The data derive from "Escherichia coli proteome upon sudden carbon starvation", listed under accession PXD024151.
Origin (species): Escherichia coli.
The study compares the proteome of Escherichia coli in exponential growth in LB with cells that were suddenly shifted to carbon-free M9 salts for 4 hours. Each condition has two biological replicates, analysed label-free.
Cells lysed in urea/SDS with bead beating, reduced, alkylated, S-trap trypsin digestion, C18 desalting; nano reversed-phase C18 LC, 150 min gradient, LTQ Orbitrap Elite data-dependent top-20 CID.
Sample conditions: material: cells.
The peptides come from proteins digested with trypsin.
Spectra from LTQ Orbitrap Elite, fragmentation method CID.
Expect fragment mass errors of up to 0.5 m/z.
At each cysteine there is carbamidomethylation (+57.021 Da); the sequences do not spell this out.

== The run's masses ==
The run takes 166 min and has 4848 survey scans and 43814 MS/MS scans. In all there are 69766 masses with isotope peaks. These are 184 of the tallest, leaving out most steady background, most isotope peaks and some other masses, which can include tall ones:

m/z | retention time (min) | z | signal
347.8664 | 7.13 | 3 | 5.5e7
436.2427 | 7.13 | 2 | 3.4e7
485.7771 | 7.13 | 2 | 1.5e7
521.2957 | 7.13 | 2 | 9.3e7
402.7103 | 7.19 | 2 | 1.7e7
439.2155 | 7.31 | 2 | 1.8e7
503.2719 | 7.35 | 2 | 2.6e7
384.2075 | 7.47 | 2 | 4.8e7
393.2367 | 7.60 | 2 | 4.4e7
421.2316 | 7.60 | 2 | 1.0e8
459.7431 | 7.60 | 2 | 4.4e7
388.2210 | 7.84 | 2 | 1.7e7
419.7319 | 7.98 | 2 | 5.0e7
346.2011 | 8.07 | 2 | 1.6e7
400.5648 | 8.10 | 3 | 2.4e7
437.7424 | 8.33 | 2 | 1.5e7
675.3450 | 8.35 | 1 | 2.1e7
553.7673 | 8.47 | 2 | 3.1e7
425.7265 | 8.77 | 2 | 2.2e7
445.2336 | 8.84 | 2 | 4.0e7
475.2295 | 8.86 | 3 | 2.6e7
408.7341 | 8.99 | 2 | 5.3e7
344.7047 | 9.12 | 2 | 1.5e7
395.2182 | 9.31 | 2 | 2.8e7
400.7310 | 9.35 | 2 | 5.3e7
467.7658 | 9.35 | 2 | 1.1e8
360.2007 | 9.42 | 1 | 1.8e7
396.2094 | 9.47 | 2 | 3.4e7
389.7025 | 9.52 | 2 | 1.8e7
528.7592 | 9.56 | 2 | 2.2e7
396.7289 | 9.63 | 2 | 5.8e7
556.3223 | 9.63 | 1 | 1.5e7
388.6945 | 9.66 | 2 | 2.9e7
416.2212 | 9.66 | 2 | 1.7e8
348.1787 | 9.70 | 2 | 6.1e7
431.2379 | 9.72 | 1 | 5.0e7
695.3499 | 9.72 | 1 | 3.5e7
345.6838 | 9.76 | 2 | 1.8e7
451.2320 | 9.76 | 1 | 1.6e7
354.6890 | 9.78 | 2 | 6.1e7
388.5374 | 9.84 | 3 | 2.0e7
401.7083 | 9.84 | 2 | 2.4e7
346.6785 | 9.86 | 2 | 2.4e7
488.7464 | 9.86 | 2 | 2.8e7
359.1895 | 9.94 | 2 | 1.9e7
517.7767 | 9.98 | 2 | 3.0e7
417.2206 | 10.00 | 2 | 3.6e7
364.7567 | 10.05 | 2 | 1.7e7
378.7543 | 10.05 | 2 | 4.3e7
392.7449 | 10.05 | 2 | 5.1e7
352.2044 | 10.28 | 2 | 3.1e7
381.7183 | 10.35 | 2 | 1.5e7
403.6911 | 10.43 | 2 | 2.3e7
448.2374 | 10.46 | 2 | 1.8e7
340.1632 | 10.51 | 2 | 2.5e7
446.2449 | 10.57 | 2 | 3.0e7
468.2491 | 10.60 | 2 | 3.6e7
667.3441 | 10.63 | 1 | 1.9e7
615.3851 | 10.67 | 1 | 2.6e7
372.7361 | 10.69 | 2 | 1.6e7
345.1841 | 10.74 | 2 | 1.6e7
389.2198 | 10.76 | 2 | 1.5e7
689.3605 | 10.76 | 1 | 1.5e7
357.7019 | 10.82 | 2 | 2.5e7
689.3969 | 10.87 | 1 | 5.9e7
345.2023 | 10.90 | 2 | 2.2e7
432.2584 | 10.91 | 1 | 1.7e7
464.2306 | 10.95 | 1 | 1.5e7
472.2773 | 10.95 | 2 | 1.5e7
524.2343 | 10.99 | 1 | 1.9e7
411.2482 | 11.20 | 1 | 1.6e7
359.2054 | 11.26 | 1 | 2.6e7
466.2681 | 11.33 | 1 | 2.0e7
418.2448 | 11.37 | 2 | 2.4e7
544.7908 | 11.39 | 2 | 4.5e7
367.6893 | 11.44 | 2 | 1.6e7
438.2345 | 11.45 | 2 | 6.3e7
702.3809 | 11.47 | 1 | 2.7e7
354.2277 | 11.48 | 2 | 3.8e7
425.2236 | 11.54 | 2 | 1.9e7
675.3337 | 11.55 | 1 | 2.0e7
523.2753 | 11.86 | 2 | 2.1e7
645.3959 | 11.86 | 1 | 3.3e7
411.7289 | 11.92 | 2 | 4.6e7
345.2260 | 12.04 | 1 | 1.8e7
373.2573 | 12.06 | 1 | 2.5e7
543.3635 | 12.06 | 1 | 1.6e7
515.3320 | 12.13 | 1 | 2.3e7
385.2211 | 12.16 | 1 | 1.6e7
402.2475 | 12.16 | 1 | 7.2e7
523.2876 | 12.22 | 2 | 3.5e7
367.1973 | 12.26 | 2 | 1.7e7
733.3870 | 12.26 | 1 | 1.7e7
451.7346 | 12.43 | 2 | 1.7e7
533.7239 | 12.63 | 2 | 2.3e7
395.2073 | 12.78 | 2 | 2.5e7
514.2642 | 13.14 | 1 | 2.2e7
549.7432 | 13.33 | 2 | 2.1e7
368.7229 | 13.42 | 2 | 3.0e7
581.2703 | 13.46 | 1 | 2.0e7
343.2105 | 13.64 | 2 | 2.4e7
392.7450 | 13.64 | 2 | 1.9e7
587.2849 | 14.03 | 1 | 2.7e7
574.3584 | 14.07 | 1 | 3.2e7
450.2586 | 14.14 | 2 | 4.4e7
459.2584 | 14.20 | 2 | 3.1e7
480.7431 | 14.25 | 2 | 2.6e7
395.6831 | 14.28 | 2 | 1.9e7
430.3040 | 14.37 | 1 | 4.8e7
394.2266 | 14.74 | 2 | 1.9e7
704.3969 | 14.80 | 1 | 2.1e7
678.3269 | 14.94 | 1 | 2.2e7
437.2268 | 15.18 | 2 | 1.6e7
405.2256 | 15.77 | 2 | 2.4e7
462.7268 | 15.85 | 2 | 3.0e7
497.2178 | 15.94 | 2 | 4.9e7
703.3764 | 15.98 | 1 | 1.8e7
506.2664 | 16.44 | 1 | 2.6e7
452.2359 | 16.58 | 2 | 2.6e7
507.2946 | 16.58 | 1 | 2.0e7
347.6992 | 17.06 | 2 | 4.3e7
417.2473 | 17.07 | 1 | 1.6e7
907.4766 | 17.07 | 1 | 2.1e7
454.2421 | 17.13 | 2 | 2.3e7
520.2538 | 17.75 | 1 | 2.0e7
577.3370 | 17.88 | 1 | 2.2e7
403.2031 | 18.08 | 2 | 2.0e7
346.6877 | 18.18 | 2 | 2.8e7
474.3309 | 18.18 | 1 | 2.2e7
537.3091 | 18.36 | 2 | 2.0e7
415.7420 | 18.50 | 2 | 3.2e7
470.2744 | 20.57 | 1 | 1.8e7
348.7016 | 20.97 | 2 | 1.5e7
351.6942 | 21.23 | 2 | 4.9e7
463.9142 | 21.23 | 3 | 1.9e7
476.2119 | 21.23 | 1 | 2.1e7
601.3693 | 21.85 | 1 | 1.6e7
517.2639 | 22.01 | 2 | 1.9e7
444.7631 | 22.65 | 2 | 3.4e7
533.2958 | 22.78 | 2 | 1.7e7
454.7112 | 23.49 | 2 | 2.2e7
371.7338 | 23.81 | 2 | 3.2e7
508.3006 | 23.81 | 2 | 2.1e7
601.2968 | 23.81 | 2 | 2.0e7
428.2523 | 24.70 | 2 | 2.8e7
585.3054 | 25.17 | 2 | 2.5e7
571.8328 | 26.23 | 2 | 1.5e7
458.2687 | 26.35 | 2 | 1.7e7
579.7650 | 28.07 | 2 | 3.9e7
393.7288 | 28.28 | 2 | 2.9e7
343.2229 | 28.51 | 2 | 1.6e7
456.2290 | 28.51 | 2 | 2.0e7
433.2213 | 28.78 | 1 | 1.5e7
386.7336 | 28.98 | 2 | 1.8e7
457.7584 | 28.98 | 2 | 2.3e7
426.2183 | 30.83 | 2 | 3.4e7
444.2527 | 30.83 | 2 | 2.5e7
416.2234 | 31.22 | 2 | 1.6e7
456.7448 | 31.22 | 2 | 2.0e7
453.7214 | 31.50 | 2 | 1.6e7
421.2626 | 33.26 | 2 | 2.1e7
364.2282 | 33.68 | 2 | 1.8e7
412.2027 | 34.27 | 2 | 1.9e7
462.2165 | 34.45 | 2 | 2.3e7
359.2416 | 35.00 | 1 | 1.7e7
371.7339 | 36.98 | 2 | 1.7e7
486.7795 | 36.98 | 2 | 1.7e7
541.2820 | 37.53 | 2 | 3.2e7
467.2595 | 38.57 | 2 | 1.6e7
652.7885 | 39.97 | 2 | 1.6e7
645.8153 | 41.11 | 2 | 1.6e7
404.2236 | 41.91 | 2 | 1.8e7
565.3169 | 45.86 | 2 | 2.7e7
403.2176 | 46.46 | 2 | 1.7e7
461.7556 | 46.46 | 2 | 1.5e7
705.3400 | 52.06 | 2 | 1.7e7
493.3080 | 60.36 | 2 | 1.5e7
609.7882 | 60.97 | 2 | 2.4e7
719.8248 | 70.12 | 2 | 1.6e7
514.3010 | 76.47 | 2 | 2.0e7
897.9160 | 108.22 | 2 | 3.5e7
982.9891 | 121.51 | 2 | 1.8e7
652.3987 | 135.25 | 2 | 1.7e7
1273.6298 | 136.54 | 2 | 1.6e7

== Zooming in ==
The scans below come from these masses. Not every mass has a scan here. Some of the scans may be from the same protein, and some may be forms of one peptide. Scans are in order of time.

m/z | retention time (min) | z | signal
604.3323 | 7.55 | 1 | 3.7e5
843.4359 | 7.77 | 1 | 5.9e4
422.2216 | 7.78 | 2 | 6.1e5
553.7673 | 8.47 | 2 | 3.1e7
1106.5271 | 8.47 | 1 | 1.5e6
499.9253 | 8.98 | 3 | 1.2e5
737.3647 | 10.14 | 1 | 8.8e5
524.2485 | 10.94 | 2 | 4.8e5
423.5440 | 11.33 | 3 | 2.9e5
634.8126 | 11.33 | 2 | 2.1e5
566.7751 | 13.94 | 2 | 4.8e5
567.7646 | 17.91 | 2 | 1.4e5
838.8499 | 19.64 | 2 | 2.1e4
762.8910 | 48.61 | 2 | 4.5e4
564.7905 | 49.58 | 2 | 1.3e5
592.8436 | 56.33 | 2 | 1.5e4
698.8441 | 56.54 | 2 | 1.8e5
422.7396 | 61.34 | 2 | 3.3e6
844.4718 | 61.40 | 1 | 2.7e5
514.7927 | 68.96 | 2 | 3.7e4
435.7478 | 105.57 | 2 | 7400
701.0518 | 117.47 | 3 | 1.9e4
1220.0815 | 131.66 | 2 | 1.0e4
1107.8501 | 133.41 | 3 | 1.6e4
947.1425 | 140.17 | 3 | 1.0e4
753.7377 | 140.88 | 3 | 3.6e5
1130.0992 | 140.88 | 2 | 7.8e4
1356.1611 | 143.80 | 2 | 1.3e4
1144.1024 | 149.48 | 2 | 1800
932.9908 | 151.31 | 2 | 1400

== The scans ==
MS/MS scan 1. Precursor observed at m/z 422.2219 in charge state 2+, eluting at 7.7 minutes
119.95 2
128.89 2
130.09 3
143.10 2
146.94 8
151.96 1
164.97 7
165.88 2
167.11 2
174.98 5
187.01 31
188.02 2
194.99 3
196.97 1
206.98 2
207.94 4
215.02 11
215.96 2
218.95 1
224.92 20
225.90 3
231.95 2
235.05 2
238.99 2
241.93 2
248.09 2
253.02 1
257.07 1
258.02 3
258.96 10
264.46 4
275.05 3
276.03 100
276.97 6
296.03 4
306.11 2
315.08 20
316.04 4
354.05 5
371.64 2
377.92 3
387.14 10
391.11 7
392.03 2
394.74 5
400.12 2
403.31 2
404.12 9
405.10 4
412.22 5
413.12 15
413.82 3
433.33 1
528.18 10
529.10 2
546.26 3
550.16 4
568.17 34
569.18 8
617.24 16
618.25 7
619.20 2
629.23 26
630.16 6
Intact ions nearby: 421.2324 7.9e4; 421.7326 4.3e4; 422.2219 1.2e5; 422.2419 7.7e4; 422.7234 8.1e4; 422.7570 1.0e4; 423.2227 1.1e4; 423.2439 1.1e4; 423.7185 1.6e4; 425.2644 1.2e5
Ranking:
  TLTHDTR	near certain, 99%
Fragment ions:
174.98  y1
276.03  y2
391.11  y3
528.18  y4
629.23  y5
315.08  y5^2
215.02  b2
568.17  b5
258.96  y2-NH3
550.16  b5-H2O
187.01  a2
413.12  precursor-H2O^2
392.03  y3 M+1
529.10  y4 M+1
569.18  b5 M+1
630.16  y5 M+1

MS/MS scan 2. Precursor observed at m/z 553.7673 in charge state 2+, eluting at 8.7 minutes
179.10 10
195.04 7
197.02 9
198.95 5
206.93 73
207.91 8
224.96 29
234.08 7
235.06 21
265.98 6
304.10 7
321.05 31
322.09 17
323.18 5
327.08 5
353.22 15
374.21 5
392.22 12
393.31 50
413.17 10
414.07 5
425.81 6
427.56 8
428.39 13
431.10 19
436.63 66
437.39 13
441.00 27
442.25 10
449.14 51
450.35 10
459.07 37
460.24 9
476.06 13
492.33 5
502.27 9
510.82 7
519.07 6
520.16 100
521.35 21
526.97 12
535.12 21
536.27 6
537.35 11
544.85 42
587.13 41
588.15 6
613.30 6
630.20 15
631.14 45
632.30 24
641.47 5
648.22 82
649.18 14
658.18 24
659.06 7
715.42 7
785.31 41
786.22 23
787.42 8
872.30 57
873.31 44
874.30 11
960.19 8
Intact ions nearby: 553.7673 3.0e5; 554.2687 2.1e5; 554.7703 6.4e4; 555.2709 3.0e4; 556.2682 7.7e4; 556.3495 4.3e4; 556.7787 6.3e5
Ranking:
  SFSHQAGASSK	near certain, 99%
Fragment ions:
234.08  y2
321.05  y3
392.22  y4
449.14  y5
224.96  y5^2
520.16  y6
648.22  y7
785.31  y8
393.31  y8^2
872.30  y9
436.63  y9^2
235.06  b2
459.07  b4
587.13  b5
658.18  b6
960.19  b10
374.21  y4-H2O
441.00  b4-H2O
206.93  a2
431.10  a4 or y5-H2O
630.20  y7-H2O or a6
544.85  precursor-H2O^2
460.24  b4 M+1
521.35  y6 M+1
588.15  b5 M+1
649.18  y7 M+1
659.06  b6 M+1

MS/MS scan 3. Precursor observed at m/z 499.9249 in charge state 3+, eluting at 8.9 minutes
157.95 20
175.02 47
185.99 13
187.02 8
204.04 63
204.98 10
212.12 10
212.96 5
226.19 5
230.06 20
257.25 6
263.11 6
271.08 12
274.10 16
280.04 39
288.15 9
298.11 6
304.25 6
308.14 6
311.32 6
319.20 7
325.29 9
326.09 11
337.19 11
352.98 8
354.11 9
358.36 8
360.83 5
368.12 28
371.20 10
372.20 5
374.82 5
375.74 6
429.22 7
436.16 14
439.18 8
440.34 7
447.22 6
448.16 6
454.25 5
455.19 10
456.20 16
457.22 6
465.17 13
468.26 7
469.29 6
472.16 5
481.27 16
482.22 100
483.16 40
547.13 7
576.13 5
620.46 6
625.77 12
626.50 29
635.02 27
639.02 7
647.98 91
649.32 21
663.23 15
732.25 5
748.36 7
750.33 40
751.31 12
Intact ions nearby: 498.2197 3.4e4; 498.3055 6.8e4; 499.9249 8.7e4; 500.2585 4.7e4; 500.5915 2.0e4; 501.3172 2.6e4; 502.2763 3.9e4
Ranking:
  TKQQYVSSEKDGK	near certain, 99%
Fragment ions:
204.04  y2
319.20  y3
447.22  y4
576.13  y5
663.23  y6
750.33  y7
375.74  y7^2
635.02  y11^2
230.06  b2
649.32  b5
325.29  b5^2
748.36  b6
647.98  b11^2
429.22  y4-H2O
732.25  y7-H2O
625.77  y11-H2O^2
212.12  b2-H2O
468.26  b4-H2O
751.31  y7 M+1

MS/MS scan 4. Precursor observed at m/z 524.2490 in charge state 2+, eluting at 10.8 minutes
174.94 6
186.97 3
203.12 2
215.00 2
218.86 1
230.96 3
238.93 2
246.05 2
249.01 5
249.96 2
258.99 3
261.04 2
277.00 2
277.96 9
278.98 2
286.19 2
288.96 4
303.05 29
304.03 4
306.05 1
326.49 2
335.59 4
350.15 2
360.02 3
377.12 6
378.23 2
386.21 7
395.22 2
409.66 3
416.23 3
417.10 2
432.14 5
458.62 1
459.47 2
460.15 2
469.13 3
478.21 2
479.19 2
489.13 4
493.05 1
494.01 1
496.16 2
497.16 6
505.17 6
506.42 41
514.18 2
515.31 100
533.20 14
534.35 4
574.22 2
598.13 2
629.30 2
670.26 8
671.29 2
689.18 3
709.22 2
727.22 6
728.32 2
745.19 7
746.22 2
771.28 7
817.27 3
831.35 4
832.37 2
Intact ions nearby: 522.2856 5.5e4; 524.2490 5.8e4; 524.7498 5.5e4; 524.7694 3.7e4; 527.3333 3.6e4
Ranking:
  EFTHTEQR	near certain, 99%
Fragment ions:
174.94  y1
303.05  y2
432.14  y3
533.20  y4
670.26  y5
335.59  y5^2
771.28  y6
386.21  y6^2
277.00  b2
745.19  b6
258.99  b2-H2O
360.02  b3-H2O
497.16  b4-H2O
727.22  b6-H2O
249.01  a2
515.31  precursor-H2O^2
534.35  y4 M+1
671.29  y5 M+1
728.32  b6-H2O M+1
746.22  b6 M+1

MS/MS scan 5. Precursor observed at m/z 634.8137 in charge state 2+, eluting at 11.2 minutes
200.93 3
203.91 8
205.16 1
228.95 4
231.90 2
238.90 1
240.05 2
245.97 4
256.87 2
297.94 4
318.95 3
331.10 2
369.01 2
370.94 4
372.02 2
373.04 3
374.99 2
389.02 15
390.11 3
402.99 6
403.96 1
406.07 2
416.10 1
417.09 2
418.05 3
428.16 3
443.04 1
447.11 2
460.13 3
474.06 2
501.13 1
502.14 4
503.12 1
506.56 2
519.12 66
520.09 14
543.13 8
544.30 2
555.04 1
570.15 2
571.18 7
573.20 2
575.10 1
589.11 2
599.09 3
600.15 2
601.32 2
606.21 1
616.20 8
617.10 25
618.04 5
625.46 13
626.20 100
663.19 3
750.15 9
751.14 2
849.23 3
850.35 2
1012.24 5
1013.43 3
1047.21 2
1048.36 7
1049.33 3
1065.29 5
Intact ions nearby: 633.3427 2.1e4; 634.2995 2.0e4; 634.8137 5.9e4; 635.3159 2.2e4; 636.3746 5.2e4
Relative to scan 3, this peptide measures about 229.14 Da lighter. Shared peaks include scan 3's y2, y3, y4, y6 and y7. Shifted by that mass: scan 3's b6 to 519.12 (b4 here).
Ranking:
  QQYVSSEKDGK	near certain, 99%
Fragment ions:
203.91  y2
318.95  y3
447.11  y4
663.19  y6
750.15  y7
849.23  y8
1012.24  y9
519.12  b4
1065.29  b9
402.99  b3-NH3
502.14  b4-NH3
589.11  b5-NH3
1048.36  b9-NH3
228.95  a2
625.46  precursor-H2O^2
403.96  b3-NH3 M+1
503.12  b4-NH3 M+1
520.09  b4 M+1
751.14  y7 M+1
1013.43  y9 M+1
1049.33  b9-NH3 M+1

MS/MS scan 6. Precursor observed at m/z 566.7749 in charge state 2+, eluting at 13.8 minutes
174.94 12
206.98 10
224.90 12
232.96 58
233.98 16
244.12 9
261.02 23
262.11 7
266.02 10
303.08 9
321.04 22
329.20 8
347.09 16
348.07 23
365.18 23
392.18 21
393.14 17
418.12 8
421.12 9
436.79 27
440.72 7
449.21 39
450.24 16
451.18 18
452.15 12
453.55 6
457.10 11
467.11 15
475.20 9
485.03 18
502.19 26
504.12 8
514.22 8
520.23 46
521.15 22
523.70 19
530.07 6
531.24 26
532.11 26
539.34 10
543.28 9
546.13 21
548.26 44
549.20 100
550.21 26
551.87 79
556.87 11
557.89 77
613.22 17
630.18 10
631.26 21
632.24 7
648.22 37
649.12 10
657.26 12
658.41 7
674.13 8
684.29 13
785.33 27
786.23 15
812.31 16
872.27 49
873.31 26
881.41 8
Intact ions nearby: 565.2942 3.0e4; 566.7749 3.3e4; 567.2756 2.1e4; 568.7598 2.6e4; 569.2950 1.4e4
Against scan 2, this peptide measures about 26.02 Da heavier. Recurring here: scan 2's y3, y4, y5, y6, y7, y8, y9 and y9^2. Moved by the same mass: scan 2's b2 to 261.02, b5 to 613.22, b6 to 684.29.
Ranking:
  [Delta:H(2)C(2)]-SFSHQAGASSK	very likely, 85%
Fragment ions:
321.04  y3
392.18  y4
449.21  y5
520.23  y6
648.22  y7
785.33  y8
872.27  y9
436.79  y9^2
261.02  b2
348.07  b3
613.22  b5
684.29  b6
812.31  b8
303.08  y3-H2O
502.19  y6-H2O
631.26  y7-NH3
467.11  b4-H2O
232.96  a2
457.10  a4
557.89  precursor-H2O^2
450.24  y5 M+1
632.24  y7-NH3 M+1
649.12  y7 M+1
786.23  y8 M+1
873.31  y9 M+1

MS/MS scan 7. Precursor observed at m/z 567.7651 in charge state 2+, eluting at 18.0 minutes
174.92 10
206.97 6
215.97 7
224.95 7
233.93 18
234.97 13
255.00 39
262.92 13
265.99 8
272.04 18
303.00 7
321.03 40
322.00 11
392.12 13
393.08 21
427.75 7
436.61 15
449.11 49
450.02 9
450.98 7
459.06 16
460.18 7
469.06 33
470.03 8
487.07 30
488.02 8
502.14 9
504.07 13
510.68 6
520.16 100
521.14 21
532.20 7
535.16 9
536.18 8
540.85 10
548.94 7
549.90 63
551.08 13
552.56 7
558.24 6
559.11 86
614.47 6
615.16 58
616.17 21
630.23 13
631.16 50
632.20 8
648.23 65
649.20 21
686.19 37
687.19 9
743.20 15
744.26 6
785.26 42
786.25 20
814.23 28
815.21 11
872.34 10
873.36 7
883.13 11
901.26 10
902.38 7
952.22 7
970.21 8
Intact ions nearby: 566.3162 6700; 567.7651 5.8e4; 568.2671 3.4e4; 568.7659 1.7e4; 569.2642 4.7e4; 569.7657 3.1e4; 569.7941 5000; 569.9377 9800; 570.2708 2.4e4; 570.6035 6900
Compared with scan 2, the neutral mass is about 28.00 Da heavier. Recurring here: that scan's y5, y5^2, y6, y7, y8, y8^2, y9 and y9^2. Moved by the same mass: scan 2's b2 to 262.92, b4 to 487.07, b5 to 615.16, b6 to 686.19.
Ranking:
  [Formyl]-SFSHQAGASSK	very likely, 90%
Fragment ions:
233.93  y2
321.03  y3
392.12  y4
449.11  y5
224.95  y5^2
520.16  y6
648.23  y7
785.26  y8
393.08  y8^2
872.34  y9
436.61  y9^2
510.68  y10^2
262.92  b2
487.07  b4
615.16  b5
686.19  b6
743.20  b7
814.23  b8
901.26  b9
303.00  y3-H2O
502.14  y6-H2O
630.23  y7-H2O
631.16  y7-NH3
427.75  y9-H2O^2
469.06  b4-H2O
970.21  b10-H2O
459.06  a4
559.11  precursor-H2O^2
450.02  y5 M+1
470.03  b4-H2O M+1
488.02  b4 M+1
521.14  y6 M+1
616.17  b5 M+1
632.20  y7-NH3 M+1
649.20  y7 M+1
687.19  b6 M+1
744.26  b7 M+1
786.25  y8 M+1
815.21  b8 M+1
902.38  b9 M+1

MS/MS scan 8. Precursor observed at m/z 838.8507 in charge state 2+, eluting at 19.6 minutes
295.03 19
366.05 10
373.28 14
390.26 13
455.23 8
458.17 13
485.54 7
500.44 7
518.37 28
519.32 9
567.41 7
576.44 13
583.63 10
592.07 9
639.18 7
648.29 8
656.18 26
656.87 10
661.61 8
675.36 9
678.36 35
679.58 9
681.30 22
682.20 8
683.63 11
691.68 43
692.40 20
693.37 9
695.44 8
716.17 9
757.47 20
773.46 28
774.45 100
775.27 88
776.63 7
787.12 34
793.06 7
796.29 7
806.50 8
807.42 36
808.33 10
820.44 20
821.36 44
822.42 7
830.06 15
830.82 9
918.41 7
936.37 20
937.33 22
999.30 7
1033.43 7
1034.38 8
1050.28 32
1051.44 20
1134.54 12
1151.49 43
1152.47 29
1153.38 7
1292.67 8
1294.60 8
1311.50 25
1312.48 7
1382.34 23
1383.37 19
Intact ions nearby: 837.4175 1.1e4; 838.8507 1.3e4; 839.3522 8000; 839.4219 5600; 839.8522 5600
Ranking:
  YMACTNEECKNTR	near certain, 99%
Fragment ions:
390.26  y3
518.37  y4
678.36  y5
807.42  y6
936.37  y7
1050.28  y8
1151.49  y9
576.44  y9^2
1311.50  y10
656.18  y10^2
1382.34  y11
691.68  y11^2
757.47  y12^2
295.03  b2
366.05  b3
999.30  b8
373.28  y3-NH3
918.41  y7-H2O
1033.43  y8-NH3
1134.54  y9-NH3
567.41  y9-H2O^2
1294.60  y10-NH3
830.06  precursor-H2O^2
519.32  y4 M+1
808.33  y6 M+1
1051.44  y8 M+1
1152.47  y9 M+1
1312.48  y10 M+1
1383.37  y11 M+1

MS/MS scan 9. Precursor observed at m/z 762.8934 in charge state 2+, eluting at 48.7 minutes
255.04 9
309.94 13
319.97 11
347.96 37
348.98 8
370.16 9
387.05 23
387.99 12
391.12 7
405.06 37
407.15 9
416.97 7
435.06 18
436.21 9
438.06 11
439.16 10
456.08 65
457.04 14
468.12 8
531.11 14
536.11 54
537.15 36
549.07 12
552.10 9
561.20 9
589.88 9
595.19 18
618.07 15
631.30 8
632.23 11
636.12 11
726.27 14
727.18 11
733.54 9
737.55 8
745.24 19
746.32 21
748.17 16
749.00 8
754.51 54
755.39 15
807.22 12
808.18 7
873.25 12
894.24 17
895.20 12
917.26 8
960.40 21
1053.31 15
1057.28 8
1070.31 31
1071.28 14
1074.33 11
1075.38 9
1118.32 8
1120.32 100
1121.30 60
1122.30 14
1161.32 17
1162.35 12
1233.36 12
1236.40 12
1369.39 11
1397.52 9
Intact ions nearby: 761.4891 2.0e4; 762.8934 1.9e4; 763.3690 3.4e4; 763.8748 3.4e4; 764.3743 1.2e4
Ranking:
  KYLPESPNQYASK	very likely, 90%
Fragment ions:
468.12  y4
807.22  y7
894.24  y8
1120.32  y10
1233.36  y11
405.06  b3
631.30  b5
1057.28  b9
387.05  b3-H2O
808.18  y7 M+1
895.20  y8 M+1
1121.30  y10 M+1

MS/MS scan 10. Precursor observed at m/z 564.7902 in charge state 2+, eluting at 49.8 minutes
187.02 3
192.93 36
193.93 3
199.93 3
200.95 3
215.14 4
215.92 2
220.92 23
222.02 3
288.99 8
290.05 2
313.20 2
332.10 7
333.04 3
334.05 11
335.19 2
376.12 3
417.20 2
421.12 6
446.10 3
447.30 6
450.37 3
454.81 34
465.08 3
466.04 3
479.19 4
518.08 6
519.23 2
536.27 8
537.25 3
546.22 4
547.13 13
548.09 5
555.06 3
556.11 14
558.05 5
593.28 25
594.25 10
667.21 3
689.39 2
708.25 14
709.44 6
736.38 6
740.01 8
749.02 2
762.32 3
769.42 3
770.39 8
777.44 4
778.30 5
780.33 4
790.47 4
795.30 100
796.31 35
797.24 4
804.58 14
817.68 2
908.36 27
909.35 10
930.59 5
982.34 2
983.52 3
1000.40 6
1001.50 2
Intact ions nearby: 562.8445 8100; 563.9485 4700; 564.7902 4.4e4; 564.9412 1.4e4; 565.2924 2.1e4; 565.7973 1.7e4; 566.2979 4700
Ranking:
  GYISDNFGKK	near certain, 99%
Fragment ions:
332.10  y3
479.19  y4
593.28  y5
708.25  y6
795.30  y7
908.36  y8
454.81  y8^2
220.92  b2
334.05  b3
421.12  b4
797.24  b7
982.34  b9
778.30  y7-NH3
518.08  b5-H2O
192.93  a2
536.27  y9^2 or b5
519.23  b5-H2O M+1
594.25  y5 M+1
709.44  y6 M+1
796.31  y7 M+1
909.35  y8 M+1

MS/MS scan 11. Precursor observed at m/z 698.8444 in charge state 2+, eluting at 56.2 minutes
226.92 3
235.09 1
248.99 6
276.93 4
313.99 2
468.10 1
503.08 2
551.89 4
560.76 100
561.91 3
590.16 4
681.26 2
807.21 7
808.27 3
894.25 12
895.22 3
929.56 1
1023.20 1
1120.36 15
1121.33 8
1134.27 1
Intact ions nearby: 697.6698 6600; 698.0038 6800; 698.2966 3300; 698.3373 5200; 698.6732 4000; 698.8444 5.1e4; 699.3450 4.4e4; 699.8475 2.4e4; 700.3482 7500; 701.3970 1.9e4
Compared with scan 9, the neutral mass is about 128.10 Da lighter. The peaks in common include that scan's y4, y7, y8 and y10. Shifted by that mass: scan 9's b3 to 276.93 (b2 here), b5 to 503.08 (b4 here).
Ranking:
  YLPESPNQYASK	very likely, 90%
Fragment ions:
468.10  y4
807.21  y7
894.25  y8
1120.36  y10
560.76  y10^2
276.93  b2
503.08  b4
590.16  b5
248.99  a2
808.27  y7 M+1
895.22  y8 M+1
1121.33  y10 M+1

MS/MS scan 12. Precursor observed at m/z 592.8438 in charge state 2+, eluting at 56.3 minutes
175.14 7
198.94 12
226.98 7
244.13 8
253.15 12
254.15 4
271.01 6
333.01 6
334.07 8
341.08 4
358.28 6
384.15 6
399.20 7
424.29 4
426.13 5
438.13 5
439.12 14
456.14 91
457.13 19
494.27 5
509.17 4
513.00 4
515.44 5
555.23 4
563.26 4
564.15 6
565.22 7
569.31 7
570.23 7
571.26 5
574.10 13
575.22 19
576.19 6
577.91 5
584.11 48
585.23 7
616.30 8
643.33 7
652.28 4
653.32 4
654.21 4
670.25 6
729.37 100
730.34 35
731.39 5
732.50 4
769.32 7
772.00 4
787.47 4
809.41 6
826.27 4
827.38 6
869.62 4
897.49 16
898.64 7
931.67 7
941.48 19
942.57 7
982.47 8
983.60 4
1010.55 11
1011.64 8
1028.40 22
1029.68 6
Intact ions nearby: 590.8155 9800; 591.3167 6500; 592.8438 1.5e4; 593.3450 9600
Ranking:
  RSPDITVGAIR	near certain, 99%
Fragment ions:
175.14  y1
616.30  y6
729.37  y7
941.48  y9
1028.40  y10
244.13  b2
341.08  b3
456.14  b4
569.31  b5
670.25  b6
769.32  b7
826.27  b8
897.49  b9
1010.55  b10
399.20  y4-NH3
827.38  y8-NH3
226.98  b2-NH3
438.13  b4-H2O
439.12  b4-NH3
652.28  b6-H2O
653.32  b6-NH3
809.41  b8-NH3
982.47  a10
584.11  precursor-H2O^2
457.13  b4 M+1
730.34  y7 M+1
898.64  b9 M+1
942.57  y9 M+1
1011.64  b10 M+1

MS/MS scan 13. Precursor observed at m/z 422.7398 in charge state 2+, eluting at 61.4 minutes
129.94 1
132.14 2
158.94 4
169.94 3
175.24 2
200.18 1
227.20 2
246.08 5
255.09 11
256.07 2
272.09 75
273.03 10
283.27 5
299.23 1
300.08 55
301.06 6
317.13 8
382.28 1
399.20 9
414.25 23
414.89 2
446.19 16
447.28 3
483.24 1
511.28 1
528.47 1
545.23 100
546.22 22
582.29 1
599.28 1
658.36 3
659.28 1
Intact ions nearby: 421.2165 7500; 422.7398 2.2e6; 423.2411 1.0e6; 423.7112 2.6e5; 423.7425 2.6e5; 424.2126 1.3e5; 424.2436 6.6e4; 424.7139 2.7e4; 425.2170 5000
Ranking:
  WIVEAAR	near certain, 99%
Fragment ions:
246.08  y2
317.13  y3
446.19  y4
545.23  y5
658.36  y6
300.08  b2
399.20  b3
599.28  b5
272.09  a2
447.28  y4 M+1
546.22  y5 M+1
659.28  y6 M+1

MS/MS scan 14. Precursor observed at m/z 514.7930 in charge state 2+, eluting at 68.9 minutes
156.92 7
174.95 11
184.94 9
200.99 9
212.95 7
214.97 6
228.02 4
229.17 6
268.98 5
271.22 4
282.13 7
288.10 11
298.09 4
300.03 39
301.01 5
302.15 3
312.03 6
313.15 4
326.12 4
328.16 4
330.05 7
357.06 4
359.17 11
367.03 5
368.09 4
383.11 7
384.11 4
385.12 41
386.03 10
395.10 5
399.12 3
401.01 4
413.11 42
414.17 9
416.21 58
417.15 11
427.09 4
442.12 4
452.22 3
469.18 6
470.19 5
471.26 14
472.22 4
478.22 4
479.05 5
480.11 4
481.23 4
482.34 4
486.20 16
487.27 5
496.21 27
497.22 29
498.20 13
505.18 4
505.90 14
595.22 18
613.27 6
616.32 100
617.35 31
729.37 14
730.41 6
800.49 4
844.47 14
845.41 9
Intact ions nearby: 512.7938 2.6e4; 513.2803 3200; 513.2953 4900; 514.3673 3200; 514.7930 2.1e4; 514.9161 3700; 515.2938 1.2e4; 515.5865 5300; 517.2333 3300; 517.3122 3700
Relative to scan 12, this peptide measures about 156.10 Da lighter. Shared peaks include scan 12's y1, y6 and y7. Moved by the same mass: scan 12's b3 to 184.94 (b2 here), b4 to 300.03 (b3 here), b5 to 413.11 (b4 here), b7 to 613.27 (b6 here).
Ranking:
  SPDITVGAIR	near certain, 99%
Fragment ions:
174.95  y1
288.10  y2
359.17  y3
416.21  y4
616.32  y6
729.37  y7
844.47  y8
471.26  y9^2
184.94  b2
300.03  b3
413.11  b4
613.27  b6
399.12  y4-NH3
282.13  b3-H2O
395.10  b4-H2O
496.21  b5-H2O
595.22  b6-H2O
385.12  a4
486.20  a5
505.90  precursor-H2O^2
414.17  b4 M+1
417.15  y4 M+1
617.35  y6 M+1
730.41  y7 M+1
845.41  y8 M+1

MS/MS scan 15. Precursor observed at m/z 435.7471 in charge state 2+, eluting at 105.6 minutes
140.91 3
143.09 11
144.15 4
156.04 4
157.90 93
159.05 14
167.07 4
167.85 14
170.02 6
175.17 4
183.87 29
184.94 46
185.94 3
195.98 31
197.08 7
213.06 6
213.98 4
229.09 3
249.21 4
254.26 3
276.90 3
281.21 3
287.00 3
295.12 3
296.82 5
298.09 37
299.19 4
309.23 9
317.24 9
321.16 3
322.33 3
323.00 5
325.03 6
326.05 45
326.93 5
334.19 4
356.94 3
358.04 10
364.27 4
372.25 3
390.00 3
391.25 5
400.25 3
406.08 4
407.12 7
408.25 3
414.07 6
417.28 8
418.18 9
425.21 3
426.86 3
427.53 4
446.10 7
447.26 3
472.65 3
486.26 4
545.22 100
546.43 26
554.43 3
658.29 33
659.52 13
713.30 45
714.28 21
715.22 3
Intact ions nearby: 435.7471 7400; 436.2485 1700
Against scan 13, this peptide measures about 26.01 Da heavier. The peaks in common include that scan's y3, y4, y5 and y6. Shifted by that mass: that scan's b2 to 326.05, b3 to 425.21.
Ranking:
  [Delta:H(2)C(2)]-WIVEAAR	likely, 75%
Fragment ions:
175.17  y1
317.24  y3
446.10  y4
545.22  y5
658.29  y6
213.06  b1
326.05  b2
425.21  b3
229.09  y2-NH3
407.12  b3-H2O
184.94  a1
298.09  a2
159.05  immonium W

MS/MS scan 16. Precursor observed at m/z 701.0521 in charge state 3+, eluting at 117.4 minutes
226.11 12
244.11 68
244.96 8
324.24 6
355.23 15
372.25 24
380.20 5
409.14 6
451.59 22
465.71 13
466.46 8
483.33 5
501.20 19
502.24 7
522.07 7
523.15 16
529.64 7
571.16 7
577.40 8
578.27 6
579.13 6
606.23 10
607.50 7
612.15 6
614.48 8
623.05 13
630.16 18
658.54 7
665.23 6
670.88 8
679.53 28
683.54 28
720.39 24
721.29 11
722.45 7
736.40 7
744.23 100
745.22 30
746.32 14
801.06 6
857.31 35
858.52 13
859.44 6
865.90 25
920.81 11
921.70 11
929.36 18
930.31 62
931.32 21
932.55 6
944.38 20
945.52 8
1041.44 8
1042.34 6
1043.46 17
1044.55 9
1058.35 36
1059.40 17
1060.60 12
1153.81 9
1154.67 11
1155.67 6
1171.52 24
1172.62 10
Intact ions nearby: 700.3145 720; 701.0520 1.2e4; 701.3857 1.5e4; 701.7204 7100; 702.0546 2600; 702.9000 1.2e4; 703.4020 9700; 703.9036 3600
Ranking:
  IEHLINPILNSLNEEQPK	near certain, 99%
Fragment ions:
244.11  y2
372.25  y3
501.20  y4
630.16  y5
744.23  y6
857.31  y7
944.38  y8
1058.35  y9
529.64  y9^2
1171.52  y10
380.20  b3
606.23  b5
720.39  b6
409.14  b7^2
465.71  b8^2
1043.46  b9
522.07  b9^2
579.13  b10^2
623.05  b11^2
679.53  b12^2
736.40  b13^2
801.06  b14^2
865.90  b15^2
929.36  b16^2
612.15  y5-H2O
930.31  y16^2 or b8
502.24  y4 M+1
721.29  b6 M+1
745.22  y6 M+1
945.52  y8 M+1
1044.55  b9 M+1
1059.40  y9 M+1
1172.62  y10 M+1

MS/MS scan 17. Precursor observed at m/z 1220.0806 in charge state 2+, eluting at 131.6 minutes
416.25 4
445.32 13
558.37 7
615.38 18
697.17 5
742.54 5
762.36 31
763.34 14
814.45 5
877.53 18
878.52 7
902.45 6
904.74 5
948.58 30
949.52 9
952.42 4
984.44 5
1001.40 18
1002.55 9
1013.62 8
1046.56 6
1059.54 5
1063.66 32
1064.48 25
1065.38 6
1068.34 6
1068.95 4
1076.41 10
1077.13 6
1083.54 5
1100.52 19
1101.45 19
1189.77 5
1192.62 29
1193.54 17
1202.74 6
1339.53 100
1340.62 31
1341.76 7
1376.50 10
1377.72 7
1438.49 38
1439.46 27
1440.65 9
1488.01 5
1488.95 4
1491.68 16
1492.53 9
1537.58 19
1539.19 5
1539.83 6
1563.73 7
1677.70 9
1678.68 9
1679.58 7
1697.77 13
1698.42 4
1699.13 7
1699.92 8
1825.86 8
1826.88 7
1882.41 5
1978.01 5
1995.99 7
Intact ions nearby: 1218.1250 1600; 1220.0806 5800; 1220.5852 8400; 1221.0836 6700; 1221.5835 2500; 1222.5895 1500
Ranking:
  MGVQPTQCVVFEDADFGIQAAR	near certain, 99%
Fragment ions:
445.32  y4
558.37  y5
615.38  y6
762.36  y7
877.53  y8
948.58  y9
1063.66  y10
1192.62  y11
1339.53  y12
1438.49  y13
1537.58  y14
1697.77  y15
1825.86  y16
1076.41  y19^2
416.25  b4
742.54  b7
902.45  b8
1001.40  b9
1100.52  b10
1376.50  b12
1491.68  b13
1677.70  b15
1046.56  y10-NH3
984.44  b9-NH3
1083.54  b10-NH3
1978.01  b18-NH3
763.34  y7 M+1
878.52  y8 M+1
949.52  y9 M+1
1002.55  b9 M+1
1064.48  y10 M+1
1193.54  y11 M+1
1340.62  y12 M+1
1439.46  y13 M+1
1492.53  b13 M+1
1678.68  b15 M+1
1826.88  y16 M+1

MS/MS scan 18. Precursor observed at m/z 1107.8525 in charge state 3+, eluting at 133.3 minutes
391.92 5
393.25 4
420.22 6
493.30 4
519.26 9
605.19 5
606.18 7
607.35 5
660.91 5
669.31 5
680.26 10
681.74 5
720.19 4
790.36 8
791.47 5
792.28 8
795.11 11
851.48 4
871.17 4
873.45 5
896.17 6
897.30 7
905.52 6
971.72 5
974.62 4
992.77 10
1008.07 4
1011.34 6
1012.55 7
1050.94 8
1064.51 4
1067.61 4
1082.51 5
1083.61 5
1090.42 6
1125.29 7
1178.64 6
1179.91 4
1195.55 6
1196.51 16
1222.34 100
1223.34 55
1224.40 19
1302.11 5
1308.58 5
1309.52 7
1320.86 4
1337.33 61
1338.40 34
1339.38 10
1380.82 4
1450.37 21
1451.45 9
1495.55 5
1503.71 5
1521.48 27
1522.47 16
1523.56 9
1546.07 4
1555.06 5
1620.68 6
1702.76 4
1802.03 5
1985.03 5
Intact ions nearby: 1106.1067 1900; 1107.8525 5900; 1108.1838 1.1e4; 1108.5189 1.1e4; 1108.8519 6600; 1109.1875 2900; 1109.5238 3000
Ranking:
  ITDFQDYQAIIGHQAVALDPNDTDQMDMR	near certain, 99%
Fragment ions:
680.26  y5
795.11  y6
896.17  y7
1125.29  y9
1222.34  y10
1337.33  y11
669.31  y11^2
1450.37  y12
1521.48  y13
1620.68  y14
605.19  b5
720.19  b6
1082.51  b9
1195.55  b10
1308.58  b11
851.48  b15^2
1985.03  b18
992.77  b18^2
1050.94  b19^2
1223.34  y10 M+1
1338.40  y11 M+1
1451.45  y12 M+1
1522.47  y13 M+1

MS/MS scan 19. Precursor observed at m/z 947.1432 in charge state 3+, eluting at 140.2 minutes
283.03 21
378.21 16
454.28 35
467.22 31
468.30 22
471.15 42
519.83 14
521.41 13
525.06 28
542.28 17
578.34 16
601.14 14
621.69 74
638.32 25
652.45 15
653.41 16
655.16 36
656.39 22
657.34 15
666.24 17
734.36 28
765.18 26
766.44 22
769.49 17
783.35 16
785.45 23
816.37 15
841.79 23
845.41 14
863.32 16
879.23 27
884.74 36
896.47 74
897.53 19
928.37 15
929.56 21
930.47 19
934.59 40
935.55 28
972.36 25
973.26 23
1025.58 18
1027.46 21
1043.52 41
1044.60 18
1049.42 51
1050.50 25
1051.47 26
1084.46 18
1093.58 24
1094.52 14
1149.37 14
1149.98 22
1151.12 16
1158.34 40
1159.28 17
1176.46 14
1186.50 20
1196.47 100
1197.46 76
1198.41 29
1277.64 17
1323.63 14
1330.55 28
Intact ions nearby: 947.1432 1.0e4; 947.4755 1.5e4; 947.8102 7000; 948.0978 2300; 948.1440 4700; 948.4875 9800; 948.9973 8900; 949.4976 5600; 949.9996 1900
Ranking:
  MGPGQALQLFDGSNQVFDAEITSASKK	near certain, 99%
Fragment ions:
734.36  y7
863.32  y8
934.59  y9
1049.42  y10
1196.47  y11
769.49  y14^2
841.79  y16^2
972.36  y18^2
1149.98  y21^2
884.74  y25^3
471.15  b5
655.16  b7
783.35  b8
896.47  b9
1043.52  b10
1158.34  b11
845.41  y8-H2O
638.32  b7-NH3
525.06  b6-NH3 or y10^2
542.28  b6 or y15^3
1277.64  y24^2 or y12-H2O
897.53  b9 M+1
935.55  y9 M+1
1044.60  b10 M+1
1050.50  y10 M+1
1159.28  b11 M+1
1197.46  y11 M+1

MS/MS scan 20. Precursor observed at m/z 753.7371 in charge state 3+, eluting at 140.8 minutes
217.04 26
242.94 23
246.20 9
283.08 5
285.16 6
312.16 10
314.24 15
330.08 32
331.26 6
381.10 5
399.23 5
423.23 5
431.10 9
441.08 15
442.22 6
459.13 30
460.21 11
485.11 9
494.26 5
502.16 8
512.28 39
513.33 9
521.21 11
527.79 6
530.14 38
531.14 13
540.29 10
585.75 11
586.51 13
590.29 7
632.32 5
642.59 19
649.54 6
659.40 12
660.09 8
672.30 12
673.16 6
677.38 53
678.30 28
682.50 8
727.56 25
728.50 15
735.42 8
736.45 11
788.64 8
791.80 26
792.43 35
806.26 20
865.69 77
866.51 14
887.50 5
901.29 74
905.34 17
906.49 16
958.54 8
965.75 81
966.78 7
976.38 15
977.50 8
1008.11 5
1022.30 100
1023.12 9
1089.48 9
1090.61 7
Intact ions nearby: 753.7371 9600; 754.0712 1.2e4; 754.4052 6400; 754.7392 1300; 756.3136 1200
Ranking:
  SELEAFEVALENVRPTVEVK	near certain, 99%
Fragment ions:
246.20  y2
672.30  y6
521.21  y9^2
585.75  y10^2
642.59  y11^2
727.56  y13^2
792.43  y14^2
865.69  y15^2
901.29  y16^2
965.75  y17^2
1022.30  y18^2
217.04  b2
330.08  b3
459.13  b4
530.14  b5
677.38  b6
806.26  b7
905.34  b8
976.38  b9
1089.48  b10
312.16  b3-H2O
441.08  b4-H2O
431.10  a4
502.16  a5
442.22  b4-H2O M+1
460.21  b4 M+1
531.14  b5 M+1
673.16  y6 M+1
678.30  b6 M+1
977.50  b9 M+1
1090.61  b10 M+1

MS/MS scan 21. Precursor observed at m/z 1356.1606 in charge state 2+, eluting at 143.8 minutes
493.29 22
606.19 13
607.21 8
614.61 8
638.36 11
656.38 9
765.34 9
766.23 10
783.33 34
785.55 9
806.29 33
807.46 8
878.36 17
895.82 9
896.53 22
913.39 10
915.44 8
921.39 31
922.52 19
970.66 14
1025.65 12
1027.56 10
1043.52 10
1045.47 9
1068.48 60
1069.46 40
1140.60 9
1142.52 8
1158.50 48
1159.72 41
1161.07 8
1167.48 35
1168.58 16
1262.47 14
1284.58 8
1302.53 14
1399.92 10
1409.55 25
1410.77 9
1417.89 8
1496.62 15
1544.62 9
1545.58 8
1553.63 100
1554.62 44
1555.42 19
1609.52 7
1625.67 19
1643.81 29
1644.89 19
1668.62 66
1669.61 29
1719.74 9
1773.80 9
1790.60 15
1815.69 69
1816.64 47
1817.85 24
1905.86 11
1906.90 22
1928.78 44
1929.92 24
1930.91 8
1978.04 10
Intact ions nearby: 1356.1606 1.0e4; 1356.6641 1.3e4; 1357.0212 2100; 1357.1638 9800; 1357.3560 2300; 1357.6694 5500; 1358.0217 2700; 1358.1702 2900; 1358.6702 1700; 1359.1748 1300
Against scan 19, the neutral mass is about 128.10 Da lighter. Shared peaks include scan 19's b8, b9, b10 and b11. Moved by the same mass: that scan's y7 to 606.19 (y6 here), y9 to 806.29 (y8 here), y10 to 921.39 (y9 here), y11 to 1068.48 (y10 here).
Ranking:
  MGPGQALQLFDGSNQVFDAEITSASK	near certain, 99%
Fragment ions:
493.29  y5
606.19  y6
806.29  y8
921.39  y9
1068.48  y10
1167.48  y11
1409.55  y13
1496.62  y14
1553.63  y15
1668.62  y16
1815.69  y17
1928.78  y18
783.33  b8
896.53  b9
1043.52  b10
1158.50  b11
1302.53  b13
1544.62  b15
1643.81  b16
1790.60  b17
1905.86  b18
638.36  b7-NH3
765.34  b8-H2O
766.23  b8-NH3
878.36  b9-H2O
1140.60  b11-H2O
1284.58  b13-H2O
1625.67  b16-H2O
1773.80  b17-NH3
807.46  y8 M+1
922.52  y9 M+1
1069.46  y10 M+1
1168.58  y11 M+1
1545.58  b15 M+1
1554.62  y15 M+1
1644.89  b16 M+1
1669.61  y16 M+1
1816.64  y17 M+1
1929.92  y18 M+1

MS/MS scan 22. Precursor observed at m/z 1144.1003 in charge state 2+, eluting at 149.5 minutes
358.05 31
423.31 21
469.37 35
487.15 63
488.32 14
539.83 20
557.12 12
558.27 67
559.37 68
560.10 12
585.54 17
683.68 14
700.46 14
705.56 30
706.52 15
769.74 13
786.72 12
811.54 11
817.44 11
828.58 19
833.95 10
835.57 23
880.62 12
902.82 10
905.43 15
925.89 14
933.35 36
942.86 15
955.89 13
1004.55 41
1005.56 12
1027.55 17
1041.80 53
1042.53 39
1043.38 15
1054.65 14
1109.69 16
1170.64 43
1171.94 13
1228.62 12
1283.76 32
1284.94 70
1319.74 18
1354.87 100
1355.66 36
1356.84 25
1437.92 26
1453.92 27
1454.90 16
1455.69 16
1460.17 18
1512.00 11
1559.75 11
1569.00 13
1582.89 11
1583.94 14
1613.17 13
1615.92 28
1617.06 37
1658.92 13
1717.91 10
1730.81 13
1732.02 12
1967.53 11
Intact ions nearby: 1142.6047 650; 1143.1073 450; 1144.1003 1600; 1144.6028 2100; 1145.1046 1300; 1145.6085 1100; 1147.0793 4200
Compared with scan 20, the neutral mass is about 28.00 Da heavier. Shifted by that mass: that scan's b3 to 358.05, b4 to 487.15, b5 to 558.27, b6 to 705.56, b8 to 933.35.
Ranking:
  [Formyl]-SELEAFEVALENVRPTVEVK	very likely, 90%
Fragment ions:
828.58  y7
1041.80  y9
1170.64  y10
1283.76  y11
1354.87  y12
1453.92  y13
1582.89  y14
358.05  b3
487.15  b4
558.27  b5
705.56  b6
933.35  b8
1004.55  b9
1615.92  b14
811.54  y7-NH3
469.37  b4-H2O
1228.62  b11-H2O
905.43  a8
488.32  b4 M+1
706.52  b6 M+1
1005.56  b9 M+1
1454.90  y13 M+1

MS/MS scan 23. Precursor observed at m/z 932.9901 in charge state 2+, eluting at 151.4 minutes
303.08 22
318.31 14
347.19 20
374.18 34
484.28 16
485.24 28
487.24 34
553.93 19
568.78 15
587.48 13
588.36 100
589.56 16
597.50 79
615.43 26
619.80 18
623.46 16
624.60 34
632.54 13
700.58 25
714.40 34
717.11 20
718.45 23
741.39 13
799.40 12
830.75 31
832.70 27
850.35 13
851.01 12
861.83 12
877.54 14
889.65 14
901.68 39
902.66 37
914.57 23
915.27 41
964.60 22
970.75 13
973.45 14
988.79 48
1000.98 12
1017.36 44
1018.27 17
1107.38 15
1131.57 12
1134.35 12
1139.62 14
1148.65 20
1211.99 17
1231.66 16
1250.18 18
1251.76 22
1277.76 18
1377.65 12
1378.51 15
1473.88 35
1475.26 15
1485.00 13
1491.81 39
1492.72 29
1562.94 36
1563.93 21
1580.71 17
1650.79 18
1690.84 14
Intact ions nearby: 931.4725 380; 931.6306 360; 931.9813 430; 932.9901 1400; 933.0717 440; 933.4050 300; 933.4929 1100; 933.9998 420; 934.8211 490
Ranking:
  [Delta:H(2)C(2)]-STAESIVYSALETLAQR	very likely, 90%
Fragment ions:
303.08  y2
374.18  y3
487.24  y4
588.36  y5
830.75  y7
901.68  y8
988.79  y9
1650.79  y15
615.43  b6
714.40  b7
877.54  b8
964.60  b9
1148.65  b11
1277.76  b12
1491.81  b14
1562.94  b15
1690.84  b16
484.28  b5-H2O
597.50  b6-H2O
1473.88  b14-H2O
587.48  a6
1492.72  b14 M+1
1563.93  b15 M+1

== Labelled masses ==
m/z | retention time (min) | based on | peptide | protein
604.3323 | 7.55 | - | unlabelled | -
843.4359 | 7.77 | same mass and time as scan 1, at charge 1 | TLTHDTR | nagB
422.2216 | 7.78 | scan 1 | TLTHDTR | nagB
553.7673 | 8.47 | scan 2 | SFSHQAGASSK | rpsG
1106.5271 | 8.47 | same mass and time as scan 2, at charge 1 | SFSHQAGASSK | rpsG
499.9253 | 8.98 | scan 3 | TKQQYVSSEKDGK | topA
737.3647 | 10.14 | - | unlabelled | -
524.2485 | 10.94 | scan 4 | EFTHTEQR | fliM
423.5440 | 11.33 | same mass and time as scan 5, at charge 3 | QQYVSSEKDGK | topA
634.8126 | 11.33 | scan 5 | QQYVSSEKDGK | topA
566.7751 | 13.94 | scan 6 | [Delta:H(2)C(2)]-SFSHQAGASSK | rpsG
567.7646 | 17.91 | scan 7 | [Formyl]-SFSHQAGASSK | rpsG
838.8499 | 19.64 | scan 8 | YMACTNEECKNTR | topA
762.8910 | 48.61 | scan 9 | KYLPESPNQYASK | topA
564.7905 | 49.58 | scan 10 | GYISDNFGKK | topA
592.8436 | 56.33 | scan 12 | RSPDITVGAIR | fliM
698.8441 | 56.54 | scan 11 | YLPESPNQYASK | topA
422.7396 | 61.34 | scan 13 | WIVEAAR | rpsG
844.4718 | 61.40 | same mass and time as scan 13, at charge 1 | WIVEAAR | rpsG
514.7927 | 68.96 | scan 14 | SPDITVGAIR | fliM
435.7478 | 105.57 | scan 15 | [Delta:H(2)C(2)]-WIVEAAR (uncertain) | rpsG, if the peptide is right
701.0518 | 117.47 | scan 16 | IEHLINPILNSLNEEQPK | fliM
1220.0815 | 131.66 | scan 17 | MGVQPTQCVVFEDADFGIQAAR | yqaB
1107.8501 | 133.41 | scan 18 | ITDFQDYQAIIGHQAVALDPNDTDQMDMR | lptF
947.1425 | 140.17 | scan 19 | MGPGQALQLFDGSNQVFDAEITSASKK | rsmE
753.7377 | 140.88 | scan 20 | SELEAFEVALENVRPTVEVK | rpsG
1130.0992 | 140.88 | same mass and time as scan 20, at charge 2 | SELEAFEVALENVRPTVEVK | rpsG
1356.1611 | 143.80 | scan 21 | MGPGQALQLFDGSNQVFDAEITSASK | rsmE
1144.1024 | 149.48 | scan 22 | [Formyl]-SELEAFEVALENVRPTVEVK | rpsG
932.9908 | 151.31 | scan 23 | [Delta:H(2)C(2)]-STAESIVYSALETLAQR | rpsG

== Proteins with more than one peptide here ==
- Scans 2, 6, 7, 13, 20, 22 and 23: 4 peptides of Small ribosomal subunit protein uS7 (rpsG, P02359). These scans cover residues 37-53, 57-76, 103-109 and 161-171 of its 179 residues. Scan 15 may belong here too.
- Scans 3, 5, 8, 9, 10 and 11: 6 peptides of DNA topoisomerase 1 (topA, P06612). These scans cover residues 337-358, 728-740 and 835-847 of its 865 residues.
- Scans 4, 12, 14 and 16: 4 peptides of Flagellar motor switch protein FliM (fliM, P06974). These scans cover residues 75-85, 145-152 and 317-334 of its 334 residues.
- Scans 19 and 21: 2 peptides of Ribosomal RNA small subunit methyltransferase E (rsmE, P0AGL7). These scans cover residues 34-60 of its 243 residues.